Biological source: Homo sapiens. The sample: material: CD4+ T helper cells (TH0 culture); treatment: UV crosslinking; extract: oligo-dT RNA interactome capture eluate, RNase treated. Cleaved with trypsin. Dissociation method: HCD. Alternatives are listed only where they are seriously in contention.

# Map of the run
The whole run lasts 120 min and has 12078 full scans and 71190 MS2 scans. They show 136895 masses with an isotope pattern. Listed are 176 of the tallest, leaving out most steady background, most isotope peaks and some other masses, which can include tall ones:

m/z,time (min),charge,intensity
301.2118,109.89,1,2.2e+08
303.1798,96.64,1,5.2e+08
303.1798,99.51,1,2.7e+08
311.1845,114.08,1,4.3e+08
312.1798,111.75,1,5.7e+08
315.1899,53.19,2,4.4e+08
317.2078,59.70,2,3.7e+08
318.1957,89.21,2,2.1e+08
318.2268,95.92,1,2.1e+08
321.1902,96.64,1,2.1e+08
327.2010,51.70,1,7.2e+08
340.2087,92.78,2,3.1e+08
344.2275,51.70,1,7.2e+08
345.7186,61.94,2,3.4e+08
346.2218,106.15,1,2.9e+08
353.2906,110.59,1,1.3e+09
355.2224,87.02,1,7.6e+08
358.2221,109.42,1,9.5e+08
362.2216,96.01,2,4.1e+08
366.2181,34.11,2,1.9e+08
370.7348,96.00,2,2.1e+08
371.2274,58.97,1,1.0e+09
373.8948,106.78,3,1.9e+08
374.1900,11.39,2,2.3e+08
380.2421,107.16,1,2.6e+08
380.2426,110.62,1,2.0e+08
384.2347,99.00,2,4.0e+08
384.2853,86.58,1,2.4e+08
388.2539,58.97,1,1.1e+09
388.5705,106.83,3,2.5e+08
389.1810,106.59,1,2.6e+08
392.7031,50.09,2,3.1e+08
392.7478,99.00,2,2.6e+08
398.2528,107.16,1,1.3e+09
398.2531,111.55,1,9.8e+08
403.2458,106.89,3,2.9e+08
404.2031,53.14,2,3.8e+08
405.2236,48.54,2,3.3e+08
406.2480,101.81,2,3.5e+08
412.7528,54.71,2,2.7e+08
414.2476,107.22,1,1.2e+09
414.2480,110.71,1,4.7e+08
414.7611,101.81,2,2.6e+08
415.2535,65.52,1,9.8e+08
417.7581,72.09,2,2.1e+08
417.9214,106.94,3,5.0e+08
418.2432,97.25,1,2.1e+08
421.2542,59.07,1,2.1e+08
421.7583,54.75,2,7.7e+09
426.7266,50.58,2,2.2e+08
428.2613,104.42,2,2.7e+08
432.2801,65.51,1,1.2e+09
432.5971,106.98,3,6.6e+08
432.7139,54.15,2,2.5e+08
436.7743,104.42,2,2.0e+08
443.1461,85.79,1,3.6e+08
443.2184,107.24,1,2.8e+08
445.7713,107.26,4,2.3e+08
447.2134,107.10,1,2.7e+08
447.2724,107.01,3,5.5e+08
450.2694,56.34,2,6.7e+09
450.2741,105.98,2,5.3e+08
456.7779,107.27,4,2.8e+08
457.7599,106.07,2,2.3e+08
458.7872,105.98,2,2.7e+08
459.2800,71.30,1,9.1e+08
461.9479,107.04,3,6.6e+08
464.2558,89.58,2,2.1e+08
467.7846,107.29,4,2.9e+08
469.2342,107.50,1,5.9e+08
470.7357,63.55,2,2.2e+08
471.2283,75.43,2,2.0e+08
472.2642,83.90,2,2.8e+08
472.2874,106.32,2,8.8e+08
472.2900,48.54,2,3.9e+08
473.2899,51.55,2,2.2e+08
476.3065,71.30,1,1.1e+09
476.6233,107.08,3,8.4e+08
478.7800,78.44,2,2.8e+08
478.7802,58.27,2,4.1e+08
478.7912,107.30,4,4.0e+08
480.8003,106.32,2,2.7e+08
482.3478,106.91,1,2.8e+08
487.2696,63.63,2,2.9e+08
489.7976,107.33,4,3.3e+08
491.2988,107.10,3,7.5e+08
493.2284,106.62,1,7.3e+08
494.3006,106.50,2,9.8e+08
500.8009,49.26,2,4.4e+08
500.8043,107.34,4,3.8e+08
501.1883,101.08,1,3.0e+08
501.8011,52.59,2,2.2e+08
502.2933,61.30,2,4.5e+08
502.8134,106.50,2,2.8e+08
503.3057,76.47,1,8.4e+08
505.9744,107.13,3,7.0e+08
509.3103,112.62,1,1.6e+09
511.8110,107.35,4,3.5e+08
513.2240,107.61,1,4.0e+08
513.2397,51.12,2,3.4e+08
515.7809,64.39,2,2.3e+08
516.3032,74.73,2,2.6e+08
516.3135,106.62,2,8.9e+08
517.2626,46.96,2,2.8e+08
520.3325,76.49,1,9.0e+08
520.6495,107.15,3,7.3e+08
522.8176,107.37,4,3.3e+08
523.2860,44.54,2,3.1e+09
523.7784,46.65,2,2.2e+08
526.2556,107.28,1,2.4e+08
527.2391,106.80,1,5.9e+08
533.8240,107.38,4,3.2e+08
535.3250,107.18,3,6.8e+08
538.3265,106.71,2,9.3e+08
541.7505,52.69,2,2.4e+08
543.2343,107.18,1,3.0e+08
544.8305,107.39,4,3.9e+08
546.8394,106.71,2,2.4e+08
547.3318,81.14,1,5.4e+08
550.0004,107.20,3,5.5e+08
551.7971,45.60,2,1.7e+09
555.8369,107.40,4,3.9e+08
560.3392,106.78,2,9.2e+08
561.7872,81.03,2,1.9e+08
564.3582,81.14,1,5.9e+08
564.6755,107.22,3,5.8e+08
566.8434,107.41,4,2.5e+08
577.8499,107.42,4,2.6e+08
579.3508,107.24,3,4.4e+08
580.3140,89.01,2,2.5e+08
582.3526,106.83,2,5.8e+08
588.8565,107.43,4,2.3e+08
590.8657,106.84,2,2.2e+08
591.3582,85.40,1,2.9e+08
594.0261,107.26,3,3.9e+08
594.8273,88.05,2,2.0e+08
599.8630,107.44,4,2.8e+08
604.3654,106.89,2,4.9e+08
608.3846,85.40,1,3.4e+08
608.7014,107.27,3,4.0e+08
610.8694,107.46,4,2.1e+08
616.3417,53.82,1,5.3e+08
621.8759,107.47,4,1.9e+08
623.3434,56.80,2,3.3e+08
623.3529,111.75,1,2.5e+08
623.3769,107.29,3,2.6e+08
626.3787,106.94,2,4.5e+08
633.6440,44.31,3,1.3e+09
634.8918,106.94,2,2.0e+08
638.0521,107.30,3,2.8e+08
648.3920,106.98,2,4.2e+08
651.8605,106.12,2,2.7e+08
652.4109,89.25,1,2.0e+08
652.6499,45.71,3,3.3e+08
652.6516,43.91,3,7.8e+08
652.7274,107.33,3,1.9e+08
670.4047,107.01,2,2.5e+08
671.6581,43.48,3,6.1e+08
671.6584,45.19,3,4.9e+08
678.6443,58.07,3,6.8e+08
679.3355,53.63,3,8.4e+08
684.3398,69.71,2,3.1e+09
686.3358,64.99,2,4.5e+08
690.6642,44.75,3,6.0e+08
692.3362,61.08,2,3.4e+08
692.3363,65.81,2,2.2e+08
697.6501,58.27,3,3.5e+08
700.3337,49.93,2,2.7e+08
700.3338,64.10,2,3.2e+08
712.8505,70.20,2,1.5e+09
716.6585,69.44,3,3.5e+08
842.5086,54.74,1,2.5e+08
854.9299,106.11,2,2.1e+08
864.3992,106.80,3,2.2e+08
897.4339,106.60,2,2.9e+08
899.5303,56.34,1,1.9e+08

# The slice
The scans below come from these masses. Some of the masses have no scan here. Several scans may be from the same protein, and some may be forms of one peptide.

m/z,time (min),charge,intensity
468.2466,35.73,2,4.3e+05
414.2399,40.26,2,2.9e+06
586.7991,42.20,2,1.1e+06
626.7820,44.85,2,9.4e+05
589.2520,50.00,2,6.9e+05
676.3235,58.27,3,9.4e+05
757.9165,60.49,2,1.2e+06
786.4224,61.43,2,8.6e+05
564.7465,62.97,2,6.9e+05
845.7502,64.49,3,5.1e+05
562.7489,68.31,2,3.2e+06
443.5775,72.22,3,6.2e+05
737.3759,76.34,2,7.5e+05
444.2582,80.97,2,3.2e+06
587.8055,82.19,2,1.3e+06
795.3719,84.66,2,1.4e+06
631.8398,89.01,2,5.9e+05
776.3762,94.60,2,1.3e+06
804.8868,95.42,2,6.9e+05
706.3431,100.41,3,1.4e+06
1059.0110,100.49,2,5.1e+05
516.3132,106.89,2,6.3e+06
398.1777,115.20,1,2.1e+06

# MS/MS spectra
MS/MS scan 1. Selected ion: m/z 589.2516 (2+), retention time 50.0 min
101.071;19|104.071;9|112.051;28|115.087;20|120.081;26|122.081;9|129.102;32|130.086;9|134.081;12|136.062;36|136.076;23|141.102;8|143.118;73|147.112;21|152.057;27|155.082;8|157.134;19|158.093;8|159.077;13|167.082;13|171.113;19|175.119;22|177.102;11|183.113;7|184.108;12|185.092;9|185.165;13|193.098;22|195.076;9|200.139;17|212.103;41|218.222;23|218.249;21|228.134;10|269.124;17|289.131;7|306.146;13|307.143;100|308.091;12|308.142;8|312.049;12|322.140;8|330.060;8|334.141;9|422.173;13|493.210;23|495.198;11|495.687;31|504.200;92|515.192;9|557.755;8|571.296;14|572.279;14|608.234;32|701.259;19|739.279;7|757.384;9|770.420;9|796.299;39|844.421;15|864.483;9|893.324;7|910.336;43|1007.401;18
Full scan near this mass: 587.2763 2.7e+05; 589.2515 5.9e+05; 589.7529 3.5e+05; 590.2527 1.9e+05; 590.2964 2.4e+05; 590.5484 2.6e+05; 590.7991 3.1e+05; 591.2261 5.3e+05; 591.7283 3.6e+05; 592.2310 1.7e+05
First choice: GLPNGMDADC(+57.02)K
Match probability: 99%
Could also be: none in contention
Source protein: Pumilio homolog 2 (PUM2, Q8TB72)
Labelled peaks: 129.102 = y1-H2O+, 130.086 = y1-NH3+, 143.118 = a2+, 147.112 = y1+, 171.113 = b2+, 184.108 = int(PN-CO), 212.103 = int(PN), 269.124 = int(PNG), 289.131 = y2-H2O+, 307.143 = y2+, 422.173 = y3+, 493.210 = y4+, 495.198 = y9-H2O++, 495.687 = y9-NH3++, 504.200 = y9++, 515.192 = int(PNGMD), 608.234 = y5+, 739.279 = y6+, 796.299 = y7+, 893.324 = y8-NH3+, 910.336 = y8+, 1007.401 = y9+

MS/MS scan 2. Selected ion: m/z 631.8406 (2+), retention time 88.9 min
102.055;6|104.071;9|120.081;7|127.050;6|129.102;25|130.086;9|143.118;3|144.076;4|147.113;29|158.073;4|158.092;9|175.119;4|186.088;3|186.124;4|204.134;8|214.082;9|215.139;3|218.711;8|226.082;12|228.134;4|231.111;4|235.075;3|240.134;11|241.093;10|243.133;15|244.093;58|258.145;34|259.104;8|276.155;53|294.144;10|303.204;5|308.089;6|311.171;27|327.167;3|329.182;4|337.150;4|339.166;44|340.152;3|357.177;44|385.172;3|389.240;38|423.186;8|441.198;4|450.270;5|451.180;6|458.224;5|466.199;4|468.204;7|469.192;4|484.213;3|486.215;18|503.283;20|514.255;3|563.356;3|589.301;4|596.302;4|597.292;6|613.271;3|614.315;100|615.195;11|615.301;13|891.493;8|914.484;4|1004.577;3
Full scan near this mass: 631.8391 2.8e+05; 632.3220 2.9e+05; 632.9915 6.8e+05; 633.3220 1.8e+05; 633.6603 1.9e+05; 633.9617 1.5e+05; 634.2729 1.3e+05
First choice: (+57.02)-NSLGGDVLFVGK
Match probability: 40%
Could also be: something unlisted, probability 60%
Source protein: 5'-3' exoribonuclease 2 (XRN2, Q9H0D6), if the peptide is right
Labelled peaks: 120.081 = imm F, 129.102 = y1-H2O+, 130.086 = y1-NH3+, 144.076 = a1+, 147.113 = y1+, 186.124 = y2-H2O+, 204.134 = y2+, 231.111 = a2+, 241.093 = b2-H2O+, 259.104 = b2+, 303.204 = y3+, 450.270 = y4+, 563.356 = y5+, 891.493 = y9+, 1004.577 = y10+

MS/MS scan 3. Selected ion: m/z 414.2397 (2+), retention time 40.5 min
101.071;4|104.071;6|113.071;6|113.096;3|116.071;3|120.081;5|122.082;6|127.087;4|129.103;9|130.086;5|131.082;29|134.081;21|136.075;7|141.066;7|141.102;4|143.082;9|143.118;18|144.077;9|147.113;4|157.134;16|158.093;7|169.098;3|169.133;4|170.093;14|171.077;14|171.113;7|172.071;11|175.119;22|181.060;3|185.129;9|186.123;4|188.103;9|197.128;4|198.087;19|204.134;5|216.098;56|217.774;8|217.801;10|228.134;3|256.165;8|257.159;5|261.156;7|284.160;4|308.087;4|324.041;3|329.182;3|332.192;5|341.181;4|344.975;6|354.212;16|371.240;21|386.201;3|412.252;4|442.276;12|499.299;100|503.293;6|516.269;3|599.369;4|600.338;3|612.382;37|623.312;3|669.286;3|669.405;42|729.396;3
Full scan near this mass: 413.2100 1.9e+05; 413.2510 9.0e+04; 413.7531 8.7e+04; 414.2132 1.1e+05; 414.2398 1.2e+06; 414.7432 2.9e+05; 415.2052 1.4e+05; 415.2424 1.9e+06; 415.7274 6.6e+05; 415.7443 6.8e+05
First choice: (+57.02)-TGLGAPVR
Match probability: 90%
Could also be: none in contention
Source protein: Pumilio homolog 2 (PUM2, Q8TB72)
Labelled peaks: 131.082 = a1+, 141.102 = int(AP-CO), 143.118 = int(GL-CO), 158.093 = y1-NH3+, 169.098 = int(AP), 169.133 = int(PV-CO), 171.113 = int(GL), 175.119 = y1+, 188.103 = a2+, 197.128 = int(PV), 198.087 = b2-H2O+, 216.098 = b2+, 228.134 = int(GLG), 257.159 = y2-NH3+, 329.182 = b3+, 354.212 = y3-NH3+, 371.240 = y3+, 386.201 = b4+, 442.276 = y4+, 499.299 = y5+, 612.382 = y6+, 669.405 = y7+

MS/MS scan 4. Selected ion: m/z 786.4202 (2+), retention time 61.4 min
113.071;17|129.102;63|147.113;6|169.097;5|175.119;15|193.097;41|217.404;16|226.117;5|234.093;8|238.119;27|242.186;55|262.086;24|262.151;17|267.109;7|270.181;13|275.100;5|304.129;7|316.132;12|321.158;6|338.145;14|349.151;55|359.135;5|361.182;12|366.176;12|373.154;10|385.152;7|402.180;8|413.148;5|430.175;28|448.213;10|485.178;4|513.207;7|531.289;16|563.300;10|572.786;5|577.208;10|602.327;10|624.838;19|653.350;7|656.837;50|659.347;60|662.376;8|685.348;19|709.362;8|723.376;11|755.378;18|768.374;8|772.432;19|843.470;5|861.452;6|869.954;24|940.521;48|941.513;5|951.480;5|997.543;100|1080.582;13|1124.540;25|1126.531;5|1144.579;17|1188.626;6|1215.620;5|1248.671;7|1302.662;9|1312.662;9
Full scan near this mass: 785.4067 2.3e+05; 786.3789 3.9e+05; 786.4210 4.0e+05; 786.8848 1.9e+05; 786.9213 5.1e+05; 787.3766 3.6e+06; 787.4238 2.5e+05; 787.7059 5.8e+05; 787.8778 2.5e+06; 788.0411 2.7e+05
First choice: (+57.02)-VLNGNQQVVDTSLK
Match probability: 40%
Could also be: something unlisted, probability 60%
Source protein: FMR1-interacting protein NUFIP2 (NUFIP2, Q7Z417), if the peptide is right
Labelled peaks: 129.102 = a1+, 147.113 = y1+, 242.186 = a2+, 270.181 = b2+, 563.300 = y5+, 662.376 = y6+, 1188.626 = y11+, 1302.662 = y12+, 1312.662 = b12+

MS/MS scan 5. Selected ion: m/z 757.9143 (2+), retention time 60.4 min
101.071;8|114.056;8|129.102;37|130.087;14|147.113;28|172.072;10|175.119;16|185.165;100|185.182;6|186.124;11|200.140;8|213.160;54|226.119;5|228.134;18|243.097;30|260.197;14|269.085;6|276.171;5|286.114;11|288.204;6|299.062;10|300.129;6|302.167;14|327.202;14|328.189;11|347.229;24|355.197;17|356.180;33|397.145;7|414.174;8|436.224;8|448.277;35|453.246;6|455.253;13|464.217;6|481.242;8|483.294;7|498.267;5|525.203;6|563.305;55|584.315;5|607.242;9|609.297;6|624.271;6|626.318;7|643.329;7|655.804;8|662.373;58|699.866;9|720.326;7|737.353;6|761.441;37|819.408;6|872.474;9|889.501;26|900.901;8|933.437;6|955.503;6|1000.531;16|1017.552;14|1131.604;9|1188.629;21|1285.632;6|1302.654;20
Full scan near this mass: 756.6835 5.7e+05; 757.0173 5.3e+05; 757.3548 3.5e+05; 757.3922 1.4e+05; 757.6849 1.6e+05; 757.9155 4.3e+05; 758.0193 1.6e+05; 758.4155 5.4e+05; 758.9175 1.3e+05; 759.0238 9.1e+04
First choice: VLNGNQQVVDTSLK
Match probability: 99%
Could also be: none in contention
Source protein: FMR1-interacting protein NUFIP2 (NUFIP2, Q7Z417)
Labelled peaks: 101.071 = imm Q, 129.102 = y1-H2O+, 130.087 = y1-NH3+, 147.113 = y1+, 172.072 = int(NG), 185.165 = a2+, 200.140 = int(LN-CO), 213.160 = b2+, 228.134 = int(LN), 260.197 = y2+, 286.114 = int(NGN), 300.129 = int(GNQ), 327.202 = b3+, 347.229 = y3+, 414.174 = int(NGNQ), 448.277 = y4+, 481.242 = b5-NH3+, 498.267 = b5+, 563.305 = y5+, 609.297 = b6-NH3+, 643.329 = y12-NH3++, 662.373 = y6+, 699.866 = y13-NH3++, 737.353 = b7-NH3+, 761.441 = y7+, 872.474 = y8-NH3+, 889.501 = y8+, 1000.531 = y9-NH3+, 1017.552 = y9+, 1131.604 = y10+, 1188.629 = y11+, 1285.632 = y12-NH3+, 1302.654 = y12+

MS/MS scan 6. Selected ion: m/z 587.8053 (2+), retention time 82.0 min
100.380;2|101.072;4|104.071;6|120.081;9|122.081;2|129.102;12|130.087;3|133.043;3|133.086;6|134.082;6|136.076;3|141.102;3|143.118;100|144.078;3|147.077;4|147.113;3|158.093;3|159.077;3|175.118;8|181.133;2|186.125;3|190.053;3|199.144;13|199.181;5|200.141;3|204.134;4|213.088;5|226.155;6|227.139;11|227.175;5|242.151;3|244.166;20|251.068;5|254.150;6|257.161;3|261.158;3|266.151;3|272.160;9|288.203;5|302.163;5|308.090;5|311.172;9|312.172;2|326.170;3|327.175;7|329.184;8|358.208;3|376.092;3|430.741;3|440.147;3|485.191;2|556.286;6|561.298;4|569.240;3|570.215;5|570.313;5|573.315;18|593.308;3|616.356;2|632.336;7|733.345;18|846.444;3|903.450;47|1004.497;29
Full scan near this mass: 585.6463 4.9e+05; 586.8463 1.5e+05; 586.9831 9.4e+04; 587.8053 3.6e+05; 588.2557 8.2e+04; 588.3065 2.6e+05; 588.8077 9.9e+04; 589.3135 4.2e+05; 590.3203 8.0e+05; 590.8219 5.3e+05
First choice: (+57.02)-ITGLC(+57.02)PFGPR
Match probability: 85%
Could also be: something unlisted, probability 15%
Source protein: E3 ubiquitin-protein ligase TRIM56 (TRIM56, Q9BRZ2)
Labelled peaks: 120.081 = imm F, 133.043 = imm C(cam), 143.118 = a1+, 158.093 = y1-NH3+, 159.077 = int(TG), 175.118 = y1+, 244.166 = a2+, 254.150 = b2-H2O+, 272.160 = b2+, 311.172 = b3-H2O+, 312.172 = y3-NH3+, 329.184 = b3+, 556.286 = y5-NH3+, 573.315 = y5+, 733.345 = y6+, 846.444 = y7+, 903.450 = b8+, 1004.497 = y9+

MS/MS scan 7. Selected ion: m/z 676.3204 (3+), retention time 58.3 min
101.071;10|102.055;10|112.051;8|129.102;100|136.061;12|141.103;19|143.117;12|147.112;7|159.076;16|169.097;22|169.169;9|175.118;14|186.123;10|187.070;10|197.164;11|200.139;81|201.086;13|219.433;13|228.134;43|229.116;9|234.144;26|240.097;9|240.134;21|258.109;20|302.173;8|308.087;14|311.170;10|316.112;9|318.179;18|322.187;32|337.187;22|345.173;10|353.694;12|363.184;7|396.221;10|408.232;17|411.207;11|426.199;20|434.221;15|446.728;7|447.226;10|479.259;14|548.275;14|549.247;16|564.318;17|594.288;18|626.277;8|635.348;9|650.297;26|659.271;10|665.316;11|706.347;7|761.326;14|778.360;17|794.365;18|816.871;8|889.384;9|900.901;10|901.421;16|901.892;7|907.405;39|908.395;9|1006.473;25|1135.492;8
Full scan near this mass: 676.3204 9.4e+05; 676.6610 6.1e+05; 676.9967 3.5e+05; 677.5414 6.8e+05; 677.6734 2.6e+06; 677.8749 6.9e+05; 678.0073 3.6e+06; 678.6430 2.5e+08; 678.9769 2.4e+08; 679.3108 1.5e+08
First choice: (+57.02)-VAPAPAAADAEVEQTDAESK
Match probability: 70%
Could also be: something unlisted, probability 30%
Source protein: A-kinase anchor protein 8 (AKAP8, O43823), if the peptide is right
Labelled peaks: 101.071 = imm Q, 102.055 = imm E, 129.102 = a1+, 141.103 = int(AP-CO), 147.112 = y1+, 159.076 = int(AD-CO), 169.097 = int(AP), 187.070 = int(AD), 200.139 = a2+, 201.086 = int(AE), 228.134 = b2+, 229.116 = int(EV), 234.144 = y2+, 240.097 = int(EQ-H2O), 240.134 = int(APA), 258.109 = int(EQ), 311.170 = int(APAA), 316.112 = int(DAE), 337.187 = int(APAP), 345.173 = y3-H2O+, 363.184 = y3+, 396.221 = b4+, 426.199 = int(PAAAD), 434.221 = y4+, 479.259 = int(PAPAAA), 549.247 = y5+, 564.318 = b6+, 635.348 = b7+, 650.297 = y6+, 761.326 = y7-NH3+, 778.360 = y7+, 889.384 = y8-H2O+, 907.405 = y8+, 1006.473 = y9+, 1135.492 = y10+

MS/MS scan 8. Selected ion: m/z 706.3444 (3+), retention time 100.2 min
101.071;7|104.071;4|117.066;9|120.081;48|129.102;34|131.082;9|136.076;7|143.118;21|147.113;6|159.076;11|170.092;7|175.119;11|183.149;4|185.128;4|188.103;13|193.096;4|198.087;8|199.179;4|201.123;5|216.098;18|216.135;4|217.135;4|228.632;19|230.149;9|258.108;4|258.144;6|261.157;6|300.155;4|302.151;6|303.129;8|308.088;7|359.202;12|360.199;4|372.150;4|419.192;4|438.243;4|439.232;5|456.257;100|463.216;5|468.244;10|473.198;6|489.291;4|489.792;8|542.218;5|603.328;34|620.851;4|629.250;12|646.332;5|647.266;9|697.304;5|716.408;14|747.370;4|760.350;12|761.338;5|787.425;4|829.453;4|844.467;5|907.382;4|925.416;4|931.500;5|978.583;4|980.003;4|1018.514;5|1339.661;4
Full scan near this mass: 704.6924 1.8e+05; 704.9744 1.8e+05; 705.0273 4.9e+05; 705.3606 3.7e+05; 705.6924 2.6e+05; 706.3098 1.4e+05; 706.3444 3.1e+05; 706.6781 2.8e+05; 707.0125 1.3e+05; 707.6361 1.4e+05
First choice: (+57.02)-SASSTSSLFSSSSQLFPPSR
Match probability: 70%
Could also be: something unlisted, probability 30%
Source protein: Pumilio homolog 2 (PUM2, Q8TB72), if the peptide is right
Labelled peaks: 101.071 = imm Q, 117.066 = a1+, 120.081 = imm F, 131.082 = int(AS-CO), 159.076 = int(AS), 175.119 = y1+, 188.103 = a2+, 198.087 = b2-H2O+, 201.123 = int(SL), 216.098 = b2+, 228.632 = y4++, 261.157 = int(LF), 303.129 = b3+, 359.202 = y3+, 372.150 = b4-H2O+, 438.243 = y4-H2O+, 439.232 = y4-NH3+, 456.257 = y4+, 473.198 = b5-H2O+, 603.328 = y5+, 647.266 = b7-H2O+, 716.408 = y6+, 760.350 = b8-H2O+, 844.467 = y7+, 925.416 = b9+, 931.500 = y8+, 1339.661 = y12+

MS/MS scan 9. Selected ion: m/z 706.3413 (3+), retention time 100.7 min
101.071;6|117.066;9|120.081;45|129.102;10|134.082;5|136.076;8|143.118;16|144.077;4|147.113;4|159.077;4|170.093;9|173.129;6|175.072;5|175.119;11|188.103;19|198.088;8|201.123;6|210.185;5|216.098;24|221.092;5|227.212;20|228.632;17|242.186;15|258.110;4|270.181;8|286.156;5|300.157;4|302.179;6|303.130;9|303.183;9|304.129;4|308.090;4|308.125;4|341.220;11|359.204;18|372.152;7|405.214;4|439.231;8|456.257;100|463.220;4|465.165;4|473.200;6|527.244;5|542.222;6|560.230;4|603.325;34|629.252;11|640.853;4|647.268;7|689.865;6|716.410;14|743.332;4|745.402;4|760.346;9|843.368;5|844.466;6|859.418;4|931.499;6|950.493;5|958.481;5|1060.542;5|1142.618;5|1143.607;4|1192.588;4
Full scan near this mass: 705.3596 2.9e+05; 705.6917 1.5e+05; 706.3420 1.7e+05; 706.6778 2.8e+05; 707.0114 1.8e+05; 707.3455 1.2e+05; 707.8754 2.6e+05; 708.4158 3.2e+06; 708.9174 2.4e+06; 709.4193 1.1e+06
First choice: (+57.02)-SASSTSSLFSSSSQLFPPSR
Match probability: 70%
Could also be: something unlisted, probability 30%
Source protein: Pumilio homolog 2 (PUM2, Q8TB72), if the peptide is right
Labelled peaks: 101.071 = imm Q, 117.066 = a1+, 120.081 = imm F, 159.077 = int(AS), 173.129 = int(SL-CO), 175.072 = int(SS), 175.119 = y1+, 188.103 = a2+, 198.088 = b2-H2O+, 201.123 = int(SL), 216.098 = b2+, 228.632 = y4++, 303.130 = b3+, 359.204 = y3+, 372.152 = b4-H2O+, 439.231 = y4-NH3+, 456.257 = y4+, 473.200 = b5-H2O+, 560.230 = b6-H2O+, 603.325 = y5+, 647.268 = b7-H2O+, 716.410 = y6+, 760.346 = b8-H2O+, 844.466 = y7+, 931.499 = y8+, 1192.588 = y11+

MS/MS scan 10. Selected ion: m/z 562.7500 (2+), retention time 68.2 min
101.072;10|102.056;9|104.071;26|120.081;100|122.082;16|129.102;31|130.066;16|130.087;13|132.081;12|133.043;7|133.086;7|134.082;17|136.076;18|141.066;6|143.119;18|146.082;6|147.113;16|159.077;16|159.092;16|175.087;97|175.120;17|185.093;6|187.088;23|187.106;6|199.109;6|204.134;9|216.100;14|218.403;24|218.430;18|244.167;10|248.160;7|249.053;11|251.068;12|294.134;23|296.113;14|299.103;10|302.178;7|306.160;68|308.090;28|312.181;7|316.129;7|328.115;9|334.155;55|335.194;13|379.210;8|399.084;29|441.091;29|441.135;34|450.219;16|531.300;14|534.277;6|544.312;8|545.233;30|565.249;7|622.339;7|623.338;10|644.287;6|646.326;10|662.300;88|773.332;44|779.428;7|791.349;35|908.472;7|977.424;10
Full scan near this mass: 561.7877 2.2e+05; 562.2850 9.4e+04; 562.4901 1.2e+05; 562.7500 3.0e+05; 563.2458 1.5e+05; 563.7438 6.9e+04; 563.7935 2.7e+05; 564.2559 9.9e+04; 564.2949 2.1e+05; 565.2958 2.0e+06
First choice: FWEPDDSTK
Match probability: 99%
Could also be: none in contention
Source protein: Pumilio homolog 2 (PUM2, Q8TB72)
Labelled peaks: 102.056 = imm E, 120.081 = imm F, 129.102 = y1-H2O+, 130.087 = y1-NH3+, 147.113 = y1+, 159.092 = imm W, 248.160 = y2+, 306.160 = a2+, 328.115 = int(PDD), 334.155 = b2+, 335.194 = y3+, 450.219 = y4+, 565.249 = y5+, 644.287 = y6-H2O+, 662.300 = y6+, 773.332 = y7-H2O+, 791.349 = y7+, 977.424 = y8+

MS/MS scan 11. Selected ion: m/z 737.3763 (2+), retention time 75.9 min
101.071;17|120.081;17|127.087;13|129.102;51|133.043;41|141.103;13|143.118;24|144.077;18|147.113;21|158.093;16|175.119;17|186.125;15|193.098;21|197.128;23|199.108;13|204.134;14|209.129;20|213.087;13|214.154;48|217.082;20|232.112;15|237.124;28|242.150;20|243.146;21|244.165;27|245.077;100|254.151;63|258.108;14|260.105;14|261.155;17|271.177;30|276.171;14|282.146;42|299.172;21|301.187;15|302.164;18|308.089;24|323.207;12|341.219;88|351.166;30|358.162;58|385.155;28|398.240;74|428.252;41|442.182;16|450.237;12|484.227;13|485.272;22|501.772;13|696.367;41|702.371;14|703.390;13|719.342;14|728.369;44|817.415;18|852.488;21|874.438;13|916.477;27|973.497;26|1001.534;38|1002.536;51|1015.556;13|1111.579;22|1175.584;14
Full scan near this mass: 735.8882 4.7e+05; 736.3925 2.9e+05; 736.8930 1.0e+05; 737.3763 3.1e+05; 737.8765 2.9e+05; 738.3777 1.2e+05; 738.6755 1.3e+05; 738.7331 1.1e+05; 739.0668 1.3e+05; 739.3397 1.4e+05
First choice: no reliable match

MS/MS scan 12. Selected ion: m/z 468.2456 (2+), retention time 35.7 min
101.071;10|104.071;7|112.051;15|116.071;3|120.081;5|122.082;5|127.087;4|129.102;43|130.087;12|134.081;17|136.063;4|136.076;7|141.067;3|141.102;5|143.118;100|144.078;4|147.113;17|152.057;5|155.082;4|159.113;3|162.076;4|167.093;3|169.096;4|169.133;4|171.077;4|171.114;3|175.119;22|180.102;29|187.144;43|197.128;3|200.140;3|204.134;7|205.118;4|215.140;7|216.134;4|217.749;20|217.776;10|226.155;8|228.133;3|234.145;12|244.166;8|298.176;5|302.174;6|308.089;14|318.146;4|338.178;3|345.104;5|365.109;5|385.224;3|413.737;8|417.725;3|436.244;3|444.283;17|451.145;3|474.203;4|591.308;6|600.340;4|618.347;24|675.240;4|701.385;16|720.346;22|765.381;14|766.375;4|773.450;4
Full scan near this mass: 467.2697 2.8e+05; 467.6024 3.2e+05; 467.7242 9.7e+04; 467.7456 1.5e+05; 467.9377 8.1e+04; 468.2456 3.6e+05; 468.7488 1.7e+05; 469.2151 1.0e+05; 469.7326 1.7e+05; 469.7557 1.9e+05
First choice: (+57.02)-IM(+15.99)SSPLSK
Match probability: 90%
Could also be: none in contention
Source protein: Large ribosomal subunit protein uL24 (RPL26, P61254) (or a close relative)
Labelled peaks: 129.102 = y1-H2O+, 130.087 = y1-NH3+, 143.118 = a1+, 147.113 = y1+, 171.114 = b1+, 216.134 = y2-H2O+, 234.145 = y2+, 298.176 = int(SPL), 318.146 = b2+, 444.283 = y4+, 474.203 = b4-H2O+, 600.340 = y6-H2O+, 618.347 = y6+, 701.385 = y7-CH4SO+, 765.381 = y7+

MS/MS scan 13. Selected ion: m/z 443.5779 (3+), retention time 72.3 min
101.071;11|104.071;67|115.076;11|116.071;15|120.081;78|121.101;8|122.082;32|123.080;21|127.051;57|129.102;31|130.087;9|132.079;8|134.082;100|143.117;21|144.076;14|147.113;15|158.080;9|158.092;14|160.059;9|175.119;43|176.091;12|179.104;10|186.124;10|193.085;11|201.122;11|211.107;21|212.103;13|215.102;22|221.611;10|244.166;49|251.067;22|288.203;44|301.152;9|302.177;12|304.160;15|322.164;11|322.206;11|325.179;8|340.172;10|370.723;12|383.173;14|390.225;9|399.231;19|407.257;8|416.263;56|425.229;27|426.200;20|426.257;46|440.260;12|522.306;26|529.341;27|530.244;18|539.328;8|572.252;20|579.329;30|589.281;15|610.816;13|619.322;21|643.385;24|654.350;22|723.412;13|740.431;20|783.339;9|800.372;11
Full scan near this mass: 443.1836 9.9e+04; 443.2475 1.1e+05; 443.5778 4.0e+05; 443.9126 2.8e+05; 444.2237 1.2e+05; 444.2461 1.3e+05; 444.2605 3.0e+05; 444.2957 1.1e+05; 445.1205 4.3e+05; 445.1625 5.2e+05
First choice: (+57.02)-NNRFPNLQLR
Match probability: 90%
Could also be: none in contention
Source protein: Pumilio homolog 2 (PUM2, Q8TB72)
Labelled peaks: 101.071 = imm Q, 120.081 = imm F, 144.076 = a1+, 158.092 = y1-NH3+, 175.119 = y1+, 221.611 = b3++, 288.203 = y2+, 370.723 = y6++, 399.231 = y3-NH3+, 416.263 = y3+, 522.306 = y8++, 529.341 = y4+, 572.252 = b4-NH3+, 579.329 = y9++, 589.281 = b4+, 643.385 = y5+, 723.412 = y6-NH3+, 740.431 = y6+, 783.339 = b6-NH3+, 800.372 = b6+

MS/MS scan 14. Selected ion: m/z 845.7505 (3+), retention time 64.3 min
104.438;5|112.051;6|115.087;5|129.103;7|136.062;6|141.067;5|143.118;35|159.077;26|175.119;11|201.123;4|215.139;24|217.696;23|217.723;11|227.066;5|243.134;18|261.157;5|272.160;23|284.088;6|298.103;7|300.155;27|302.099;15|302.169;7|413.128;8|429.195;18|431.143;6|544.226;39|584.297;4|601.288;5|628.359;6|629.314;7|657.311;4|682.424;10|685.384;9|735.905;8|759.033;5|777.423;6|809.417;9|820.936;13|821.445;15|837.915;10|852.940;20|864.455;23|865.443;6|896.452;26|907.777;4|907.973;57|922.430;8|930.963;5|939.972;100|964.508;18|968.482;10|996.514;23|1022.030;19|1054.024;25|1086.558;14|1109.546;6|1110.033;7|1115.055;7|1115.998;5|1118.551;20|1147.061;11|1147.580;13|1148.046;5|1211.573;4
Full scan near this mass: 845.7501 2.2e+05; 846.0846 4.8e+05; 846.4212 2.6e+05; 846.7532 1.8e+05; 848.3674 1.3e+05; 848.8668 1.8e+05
First choice: (+57.02)-LEEDISSSM(+15.99)TNSTAASRPPVTLR
Match probability: 40%
Could also be: LE(+57.02)EDISSSM(+15.99)TNSTAASRPPVTLR, probability 25%; LEE(+57.02)DISSSM(+15.99)TNSTAASRPPVTLR, probability 10%; something unlisted, probability 25%
The doubt is over which residue is modified.
Source protein: Poly(rC)-binding protein 2 (PCBP2, Q15366), if the peptide is right
Labelled peaks for the leading candidate: 141.067 = int(AS-H2O), 143.118 = a1+, 159.077 = int(AS), 175.119 = y1+, 201.123 = int(IS), 215.139 = int(TL), 272.160 = a2+, 300.155 = b2+, 429.195 = b3+, 544.226 = b4+, 628.359 = y12++, 629.314 = a5+, 657.311 = b5+, 682.424 = y6+, 685.384 = y13++, 735.905 = y14++, 777.423 = y15-CH4SO++, 809.417 = y15++, 820.936 = y16-CH4SO++, 821.445 = y16-CH4SO++ iso1, 852.940 = y16++, 864.455 = y17-CH4SO++, 896.452 = y17++, 907.973 = y18-CH4SO++, 930.963 = y18-H2O++, 939.972 = y18++, 964.508 = y19-CH4SO++, 996.514 = y19++, 1022.030 = y20-CH4SO++, 1054.024 = y20++, 1109.546 = y21-H2O++, 1110.033 = y21-NH3++, 1118.551 = y21++

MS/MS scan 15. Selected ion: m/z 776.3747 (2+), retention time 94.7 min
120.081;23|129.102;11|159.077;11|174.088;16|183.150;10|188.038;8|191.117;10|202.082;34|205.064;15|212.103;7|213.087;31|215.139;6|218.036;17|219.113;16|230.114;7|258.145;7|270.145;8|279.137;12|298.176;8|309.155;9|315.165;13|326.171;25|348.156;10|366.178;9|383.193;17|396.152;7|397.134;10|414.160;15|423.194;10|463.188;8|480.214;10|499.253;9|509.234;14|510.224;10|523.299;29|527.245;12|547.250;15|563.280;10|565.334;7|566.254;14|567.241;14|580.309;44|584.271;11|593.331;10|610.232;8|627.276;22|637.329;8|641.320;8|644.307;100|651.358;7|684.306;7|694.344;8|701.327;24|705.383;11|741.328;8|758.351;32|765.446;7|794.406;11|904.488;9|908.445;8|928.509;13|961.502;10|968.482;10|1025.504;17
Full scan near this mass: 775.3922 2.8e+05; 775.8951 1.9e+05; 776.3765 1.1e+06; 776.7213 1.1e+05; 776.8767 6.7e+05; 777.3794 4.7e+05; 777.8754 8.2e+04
First choice: NSPDLGPIGGPPNGM(+15.99)L
Match probability: 99%
Could also be: none in contention
Source protein: Pumilio homolog 2 (PUM2, Q8TB72)
Labelled peaks: 174.088 = a2+, 202.082 = b2+, 205.064 = int(GM(+15.99)), 212.103 = int(PN), 213.087 = int(PD), 215.139 = y2-CH4SO+, 279.137 = y2+, 309.155 = int(PPN), 326.171 = int(PDL), 366.178 = int(GPPN), 383.193 = int(PDLG), 396.152 = b4-H2O+, 397.134 = b4-NH3+, 414.160 = b4+, 499.253 = a5+, 509.234 = b5-H2O+, 510.224 = b5-NH3+, 527.245 = b5+, 547.250 = y5+, 566.254 = b6-H2O+, 567.241 = b6-NH3+, 580.309 = y6-CH4SO+, 584.271 = b6+, 593.331 = int(PDLGPI), 627.276 = y6-NH3+, 637.329 = y7-CH4SO+, 644.307 = y6+, 684.306 = y7-NH3+, 701.327 = y7+, 741.328 = y8-NH3+, 758.351 = y8+, 794.406 = b8+, 904.488 = y10-CH4SO+, 908.445 = b10+, 961.502 = y11-CH4SO+, 968.482 = y10+, 1025.504 = y11+

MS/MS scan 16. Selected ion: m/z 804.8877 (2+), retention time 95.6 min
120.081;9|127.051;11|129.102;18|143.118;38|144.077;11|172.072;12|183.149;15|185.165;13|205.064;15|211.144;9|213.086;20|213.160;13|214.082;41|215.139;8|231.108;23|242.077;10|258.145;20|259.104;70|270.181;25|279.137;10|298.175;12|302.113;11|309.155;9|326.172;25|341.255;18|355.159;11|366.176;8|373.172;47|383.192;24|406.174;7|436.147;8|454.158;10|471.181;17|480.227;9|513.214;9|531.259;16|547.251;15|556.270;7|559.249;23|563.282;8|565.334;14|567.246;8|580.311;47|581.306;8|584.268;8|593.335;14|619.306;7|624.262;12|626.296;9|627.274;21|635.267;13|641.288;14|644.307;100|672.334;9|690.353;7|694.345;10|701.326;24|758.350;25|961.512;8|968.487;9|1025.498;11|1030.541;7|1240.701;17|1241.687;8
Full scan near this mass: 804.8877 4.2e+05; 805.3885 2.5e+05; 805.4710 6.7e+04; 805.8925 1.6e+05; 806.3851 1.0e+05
Relative to scan 15, this peptide measures about 57.03 Da heavier. The peaks in common include scan 15's y2+, y5+, y6+, y7+, y8+ and y10+. Moved by the same mass: scan 15's b2+ to 259.104, b4+ to 471.181, b5+ to 584.268, b6+ to 641.288.
First choice: (+57.02)-NSPDLGPIGGPPNGM(+15.99)L
Match probability: 70%
Could also be: something unlisted, probability 30%
Source protein: Pumilio homolog 2 (PUM2, Q8TB72), if the peptide is right
Labelled peaks: 144.077 = a1+, 172.072 = b1+, 215.139 = y2-CH4SO+, 231.108 = a2+, 242.077 = b2-NH3+, 259.104 = b2+, 279.137 = y2+, 309.155 = int(PPN), 326.172 = int(PDL), 366.176 = int(GPPN), 383.192 = int(PDLG), 454.158 = b4-NH3+, 471.181 = b4+, 513.214 = int(PPNGM(+15.99)), 547.251 = y5+, 556.270 = a5+, 567.246 = b5-NH3+, 580.311 = y6-CH4SO+, 584.268 = b5+, 624.262 = b6-NH3+, 641.288 = b6+, 644.307 = y6+, 701.326 = y7+, 758.350 = y8+, 961.512 = y11-CH4SO+, 968.487 = y10+

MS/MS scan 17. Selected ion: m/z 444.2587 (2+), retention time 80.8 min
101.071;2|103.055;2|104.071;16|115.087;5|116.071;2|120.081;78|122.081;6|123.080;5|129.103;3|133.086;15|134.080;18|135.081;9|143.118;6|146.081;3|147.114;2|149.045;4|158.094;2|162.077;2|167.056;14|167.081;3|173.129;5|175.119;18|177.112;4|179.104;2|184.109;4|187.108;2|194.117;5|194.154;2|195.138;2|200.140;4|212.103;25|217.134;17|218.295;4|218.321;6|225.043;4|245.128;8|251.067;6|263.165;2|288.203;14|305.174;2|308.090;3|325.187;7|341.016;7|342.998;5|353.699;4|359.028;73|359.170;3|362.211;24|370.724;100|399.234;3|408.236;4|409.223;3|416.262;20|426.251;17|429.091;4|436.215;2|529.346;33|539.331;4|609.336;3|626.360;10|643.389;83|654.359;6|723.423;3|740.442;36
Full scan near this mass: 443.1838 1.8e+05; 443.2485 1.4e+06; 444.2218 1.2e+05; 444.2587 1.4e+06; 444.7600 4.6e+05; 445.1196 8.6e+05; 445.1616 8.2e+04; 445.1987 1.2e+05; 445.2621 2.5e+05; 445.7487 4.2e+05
Relative to scan 13, this peptide measures about 441.21 Da lighter. Shared peaks include that scan's y1+, y2+, y3+, y4+, y5+, y6+ and y6++. Shifted by that mass: scan 13's b6+ to 359.170 (b3+ here).
First choice: FPNLQLR
Match probability: 99%
Could also be: none in contention
Source protein: Pumilio homolog 2 (PUM2, Q8TB72)
Labelled peaks: 101.071 = imm Q, 120.081 = imm F, 158.094 = y1-NH3+, 175.119 = y1+, 184.109 = int(PN-CO), 212.103 = int(PN), 217.134 = a2+, 245.128 = b2+, 288.203 = y2+, 325.187 = int(PNL), 359.170 = b3+, 362.211 = y6-NH3++, 370.724 = y6++, 399.234 = y3-NH3+, 416.262 = y3+, 529.346 = y4+, 626.360 = y5-NH3+, 643.389 = y5+, 740.442 = y6+

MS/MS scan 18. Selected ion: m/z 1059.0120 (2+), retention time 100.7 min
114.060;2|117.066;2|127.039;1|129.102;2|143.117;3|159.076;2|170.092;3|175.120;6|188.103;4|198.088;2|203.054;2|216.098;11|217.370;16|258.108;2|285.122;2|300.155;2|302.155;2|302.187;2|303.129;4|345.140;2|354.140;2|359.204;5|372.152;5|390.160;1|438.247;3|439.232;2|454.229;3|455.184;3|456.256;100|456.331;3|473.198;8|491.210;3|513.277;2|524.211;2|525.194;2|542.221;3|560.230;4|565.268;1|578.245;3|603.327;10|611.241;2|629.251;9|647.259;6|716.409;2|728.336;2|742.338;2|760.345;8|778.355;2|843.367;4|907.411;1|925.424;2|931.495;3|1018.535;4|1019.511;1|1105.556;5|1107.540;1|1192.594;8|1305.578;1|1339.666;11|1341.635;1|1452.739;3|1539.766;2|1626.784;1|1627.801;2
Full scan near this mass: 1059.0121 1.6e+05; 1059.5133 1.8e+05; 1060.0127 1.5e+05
First choice: (+57.02)-SASSTSSLFSSSSQLFPPSR
Match probability: 70%
Could also be: something unlisted, probability 30%
Source protein: Pumilio homolog 2 (PUM2, Q8TB72), if the peptide is right
Labelled peaks: 117.066 = a1+, 159.076 = int(AS), 175.120 = y1+, 188.103 = a2+, 198.088 = b2-H2O+, 216.098 = b2+, 285.122 = b3-H2O+, 303.129 = b3+, 359.204 = y3+, 372.152 = b4-H2O+, 390.160 = b4+, 438.247 = y4-H2O+, 439.232 = y4-NH3+, 456.256 = y4+, 473.198 = b5-H2O+, 491.210 = b5+, 560.230 = b6-H2O+, 578.245 = b6+, 603.327 = y5+, 647.259 = b7-H2O+, 716.409 = y6+, 760.345 = b8-H2O+, 778.355 = b8+, 907.411 = b9-H2O+, 925.424 = b9+, 931.495 = y8+, 1018.535 = y9+, 1105.556 = y10+, 1192.594 = y11+, 1339.666 = y12+, 1452.739 = y13+, 1539.766 = y14+, 1626.784 = y15+

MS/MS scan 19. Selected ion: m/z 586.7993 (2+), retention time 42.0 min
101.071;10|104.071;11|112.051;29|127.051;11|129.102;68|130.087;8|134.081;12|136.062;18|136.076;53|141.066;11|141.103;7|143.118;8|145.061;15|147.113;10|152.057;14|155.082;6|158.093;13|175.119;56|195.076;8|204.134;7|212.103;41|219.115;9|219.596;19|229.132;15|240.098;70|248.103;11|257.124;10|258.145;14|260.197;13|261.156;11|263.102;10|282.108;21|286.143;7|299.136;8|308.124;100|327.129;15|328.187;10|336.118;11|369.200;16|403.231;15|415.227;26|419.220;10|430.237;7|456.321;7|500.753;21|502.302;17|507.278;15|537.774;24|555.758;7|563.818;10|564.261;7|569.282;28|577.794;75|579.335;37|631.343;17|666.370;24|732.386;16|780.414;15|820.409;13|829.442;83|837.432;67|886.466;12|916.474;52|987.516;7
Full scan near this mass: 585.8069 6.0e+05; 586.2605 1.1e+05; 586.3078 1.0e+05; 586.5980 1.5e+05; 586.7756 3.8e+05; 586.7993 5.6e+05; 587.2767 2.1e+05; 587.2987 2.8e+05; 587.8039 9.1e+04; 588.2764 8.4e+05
First choice: (+57.02)-QASPTEVVER
Match probability: 80%
Could also be: something unlisted, probability 20%
Source protein: Pumilio homolog 2 (PUM2, Q8TB72), if the peptide is right
Labelled peaks: 101.071 = imm Q, 158.093 = a1+, 175.119 = y1+, 229.132 = a2+, 240.098 = b2-NH3+, 257.124 = b2+, 286.143 = int(SPT), 327.129 = b3-NH3+, 328.187 = int(EVV), 403.231 = y3+, 415.227 = y7++, 502.302 = y4+, 577.794 = prec-H2O++, 631.343 = y5+, 732.386 = y6+, 829.442 = y7+, 916.474 = y8+, 987.516 = y9+

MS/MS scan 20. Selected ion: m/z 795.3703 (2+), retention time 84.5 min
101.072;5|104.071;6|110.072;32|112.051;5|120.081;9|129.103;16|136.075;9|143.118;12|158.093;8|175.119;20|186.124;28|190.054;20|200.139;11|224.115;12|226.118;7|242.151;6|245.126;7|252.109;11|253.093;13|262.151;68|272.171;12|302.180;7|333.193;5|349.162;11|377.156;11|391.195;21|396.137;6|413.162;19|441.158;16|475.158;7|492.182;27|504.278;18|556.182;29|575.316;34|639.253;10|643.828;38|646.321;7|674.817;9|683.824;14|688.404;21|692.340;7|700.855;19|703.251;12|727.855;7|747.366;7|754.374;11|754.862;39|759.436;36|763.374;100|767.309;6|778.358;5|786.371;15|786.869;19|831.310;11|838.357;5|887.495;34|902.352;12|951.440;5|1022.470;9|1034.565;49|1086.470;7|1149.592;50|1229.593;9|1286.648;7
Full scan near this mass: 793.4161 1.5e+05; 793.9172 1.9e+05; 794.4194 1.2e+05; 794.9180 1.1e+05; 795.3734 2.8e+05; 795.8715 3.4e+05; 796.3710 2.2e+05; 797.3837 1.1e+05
First choice: (+42.01)-M(+15.99)NHDFQALALESR
Match probability: 99%
Could also be: none in contention
Source protein: Pumilio homolog 2 (PUM2, Q8TB72)
Labelled peaks: 101.072 = imm Q, 110.072 = imm H, 120.081 = imm F, 158.093 = y1-NH3+, 175.119 = y1+, 190.054 = b1+, 224.115 = int(NH-CO), 245.126 = y2-NH3+, 252.109 = int(NH), 253.093 = int(HD), 262.151 = y2+, 377.156 = b3-CH4SO+, 391.195 = y3+, 413.162 = a3+, 441.158 = b3+, 492.182 = b4-CH4SO+, 504.278 = y4+, 556.182 = b4+, 575.316 = y5+, 639.253 = b5-CH4SO+, 643.828 = y11++, 688.404 = y6+, 692.340 = y12-NH3++, 700.855 = y12++, 703.251 = b5+, 759.436 = y7+, 763.374 = prec-CH4SO++, 767.309 = b6-CH4SO+, 786.371 = prec-H2O++, 786.869 = prec-NH3++, 831.310 = b6+, 887.495 = y8+, 902.352 = b7+, 951.440 = b8-CH4SO+, 1022.470 = b9-CH4SO+, 1034.565 = y9+, 1086.470 = b9+, 1149.592 = y10+, 1286.648 = y11+

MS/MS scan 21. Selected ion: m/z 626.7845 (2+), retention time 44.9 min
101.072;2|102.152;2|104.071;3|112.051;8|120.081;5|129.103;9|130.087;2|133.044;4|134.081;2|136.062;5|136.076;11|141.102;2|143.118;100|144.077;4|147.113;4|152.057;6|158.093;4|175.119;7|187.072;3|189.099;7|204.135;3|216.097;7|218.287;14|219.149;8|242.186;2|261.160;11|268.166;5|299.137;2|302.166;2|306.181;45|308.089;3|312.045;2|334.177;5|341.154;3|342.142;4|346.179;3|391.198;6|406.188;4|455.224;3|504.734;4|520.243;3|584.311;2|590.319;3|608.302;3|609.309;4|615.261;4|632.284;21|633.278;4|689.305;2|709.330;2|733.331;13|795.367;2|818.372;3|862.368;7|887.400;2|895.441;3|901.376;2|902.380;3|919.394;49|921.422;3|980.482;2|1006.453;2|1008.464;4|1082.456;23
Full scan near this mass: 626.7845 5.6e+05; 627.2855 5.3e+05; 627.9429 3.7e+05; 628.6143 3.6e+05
First choice: (+57.02)-IYGETPEAC(+57.02)R
Match probability: 80%
Could also be: something unlisted, probability 20%
Source protein: RNA-binding protein FXR2 (FXR2, P51116), if the peptide is right
Labelled peaks: 133.044 = imm C(cam), 136.076 = imm Y, 143.118 = a1+, 158.093 = y1-NH3+, 175.119 = y1+, 187.072 = int(GE), 306.181 = a2+, 334.177 = b2+, 391.198 = b3+, 406.188 = y3+, 520.243 = b4+, 615.261 = y5-NH3+, 632.284 = y5+, 733.331 = y6+, 862.368 = y7+, 901.376 = y8-H2O+, 902.380 = y8-H2O+ iso1, 919.394 = y8+, 1082.456 = y9+

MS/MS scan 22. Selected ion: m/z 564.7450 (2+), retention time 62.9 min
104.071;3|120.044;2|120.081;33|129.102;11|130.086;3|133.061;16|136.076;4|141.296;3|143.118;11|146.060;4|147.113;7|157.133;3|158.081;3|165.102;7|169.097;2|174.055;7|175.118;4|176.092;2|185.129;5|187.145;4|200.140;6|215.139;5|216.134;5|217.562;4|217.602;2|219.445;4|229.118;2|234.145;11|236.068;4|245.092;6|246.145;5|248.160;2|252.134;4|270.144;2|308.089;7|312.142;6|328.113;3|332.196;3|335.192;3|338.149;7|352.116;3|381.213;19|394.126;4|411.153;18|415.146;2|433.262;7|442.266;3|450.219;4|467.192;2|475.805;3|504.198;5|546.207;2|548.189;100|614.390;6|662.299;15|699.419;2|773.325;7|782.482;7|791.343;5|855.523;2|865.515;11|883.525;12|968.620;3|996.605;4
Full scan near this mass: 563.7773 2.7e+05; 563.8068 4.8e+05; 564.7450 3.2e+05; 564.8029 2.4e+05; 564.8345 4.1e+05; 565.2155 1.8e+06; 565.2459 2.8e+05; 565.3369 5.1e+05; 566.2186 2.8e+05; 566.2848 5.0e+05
Compared with scan 10, this peptide measures about 3.99 Da heavier. Recurring here: that scan's y1+, y2+, y3+, y4+, y6+ and y7+. Moved by the same mass: scan 10's b2+ to 338.149.
First choice: FW(+3.99)EPDDSTK
Match probability: 75%
Could also be: something unlisted, probability 25%
Source protein: Pumilio homolog 2 (PUM2, Q8TB72), if the peptide is right
Labelled peaks: 120.081 = imm F, 129.102 = y1-H2O+, 130.086 = y1-NH3+, 147.113 = y1+, 248.160 = y2+, 335.192 = y3+, 338.149 = b2+, 450.219 = y4+, 467.192 = b3+, 662.299 = y6+, 773.325 = y7-H2O+, 791.343 = y7+

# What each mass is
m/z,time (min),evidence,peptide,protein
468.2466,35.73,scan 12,(+57.02)-IM(+15.99)SSPLSK,RPL26 (or a close relative)
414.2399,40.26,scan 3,(+57.02)-TGLGAPVR,PUM2
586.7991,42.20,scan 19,(+57.02)-QASPTEVVER (uncertain),"PUM2, if the peptide is right"
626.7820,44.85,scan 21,(+57.02)-IYGETPEAC(+57.02)R (uncertain),"FXR2, if the peptide is right"
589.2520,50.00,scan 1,GLPNGMDADC(+57.02)K,PUM2
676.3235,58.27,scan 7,(+57.02)-VAPAPAAADAEVEQTDAESK (uncertain),"AKAP8, if the peptide is right"
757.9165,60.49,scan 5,VLNGNQQVVDTSLK,NUFIP2
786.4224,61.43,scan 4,(+57.02)-VLNGNQQVVDTSLK (only a guess),"NUFIP2, if the peptide is right"
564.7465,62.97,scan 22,FW(+3.99)EPDDSTK (uncertain),"PUM2, if the peptide is right"
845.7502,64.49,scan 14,(+57.02)-LEEDISSSM(+15.99)TNSTAASRPPVTLR (only a guess),"PCBP2, if the peptide is right"
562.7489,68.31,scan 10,FWEPDDSTK,PUM2
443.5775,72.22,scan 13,(+57.02)-NNRFPNLQLR,PUM2
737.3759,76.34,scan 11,unlabelled,-
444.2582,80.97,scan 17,FPNLQLR,PUM2
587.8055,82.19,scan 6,(+57.02)-ITGLC(+57.02)PFGPR,TRIM56
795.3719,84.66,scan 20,(+42.01)-M(+15.99)NHDFQALALESR,PUM2
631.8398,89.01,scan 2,(+57.02)-NSLGGDVLFVGK (only a guess),"XRN2, if the peptide is right"
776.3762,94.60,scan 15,NSPDLGPIGGPPNGM(+15.99)L,PUM2
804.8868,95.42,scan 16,(+57.02)-NSPDLGPIGGPPNGM(+15.99)L (uncertain),"PUM2, if the peptide is right"
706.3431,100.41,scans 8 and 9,(+57.02)-SASSTSSLFSSSSQLFPPSR (uncertain),"PUM2, if the peptide is right"
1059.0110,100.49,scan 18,(+57.02)-SASSTSSLFSSSSQLFPPSR (uncertain),"PUM2, if the peptide is right"
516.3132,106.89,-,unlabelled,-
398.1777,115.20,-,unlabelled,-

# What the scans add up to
- Scans 1, 3, 10, 13, 15, 17 and 20: 7 peptides of Pumilio homolog 2 (PUM2, Q8TB72). These scans cover residues 1-13, 24-32, 160-170, 455-462, 716-725 and 1051-1066 of its 1066 residues. Scans 8, 9, 16, 18, 19 and 22 may belong here too.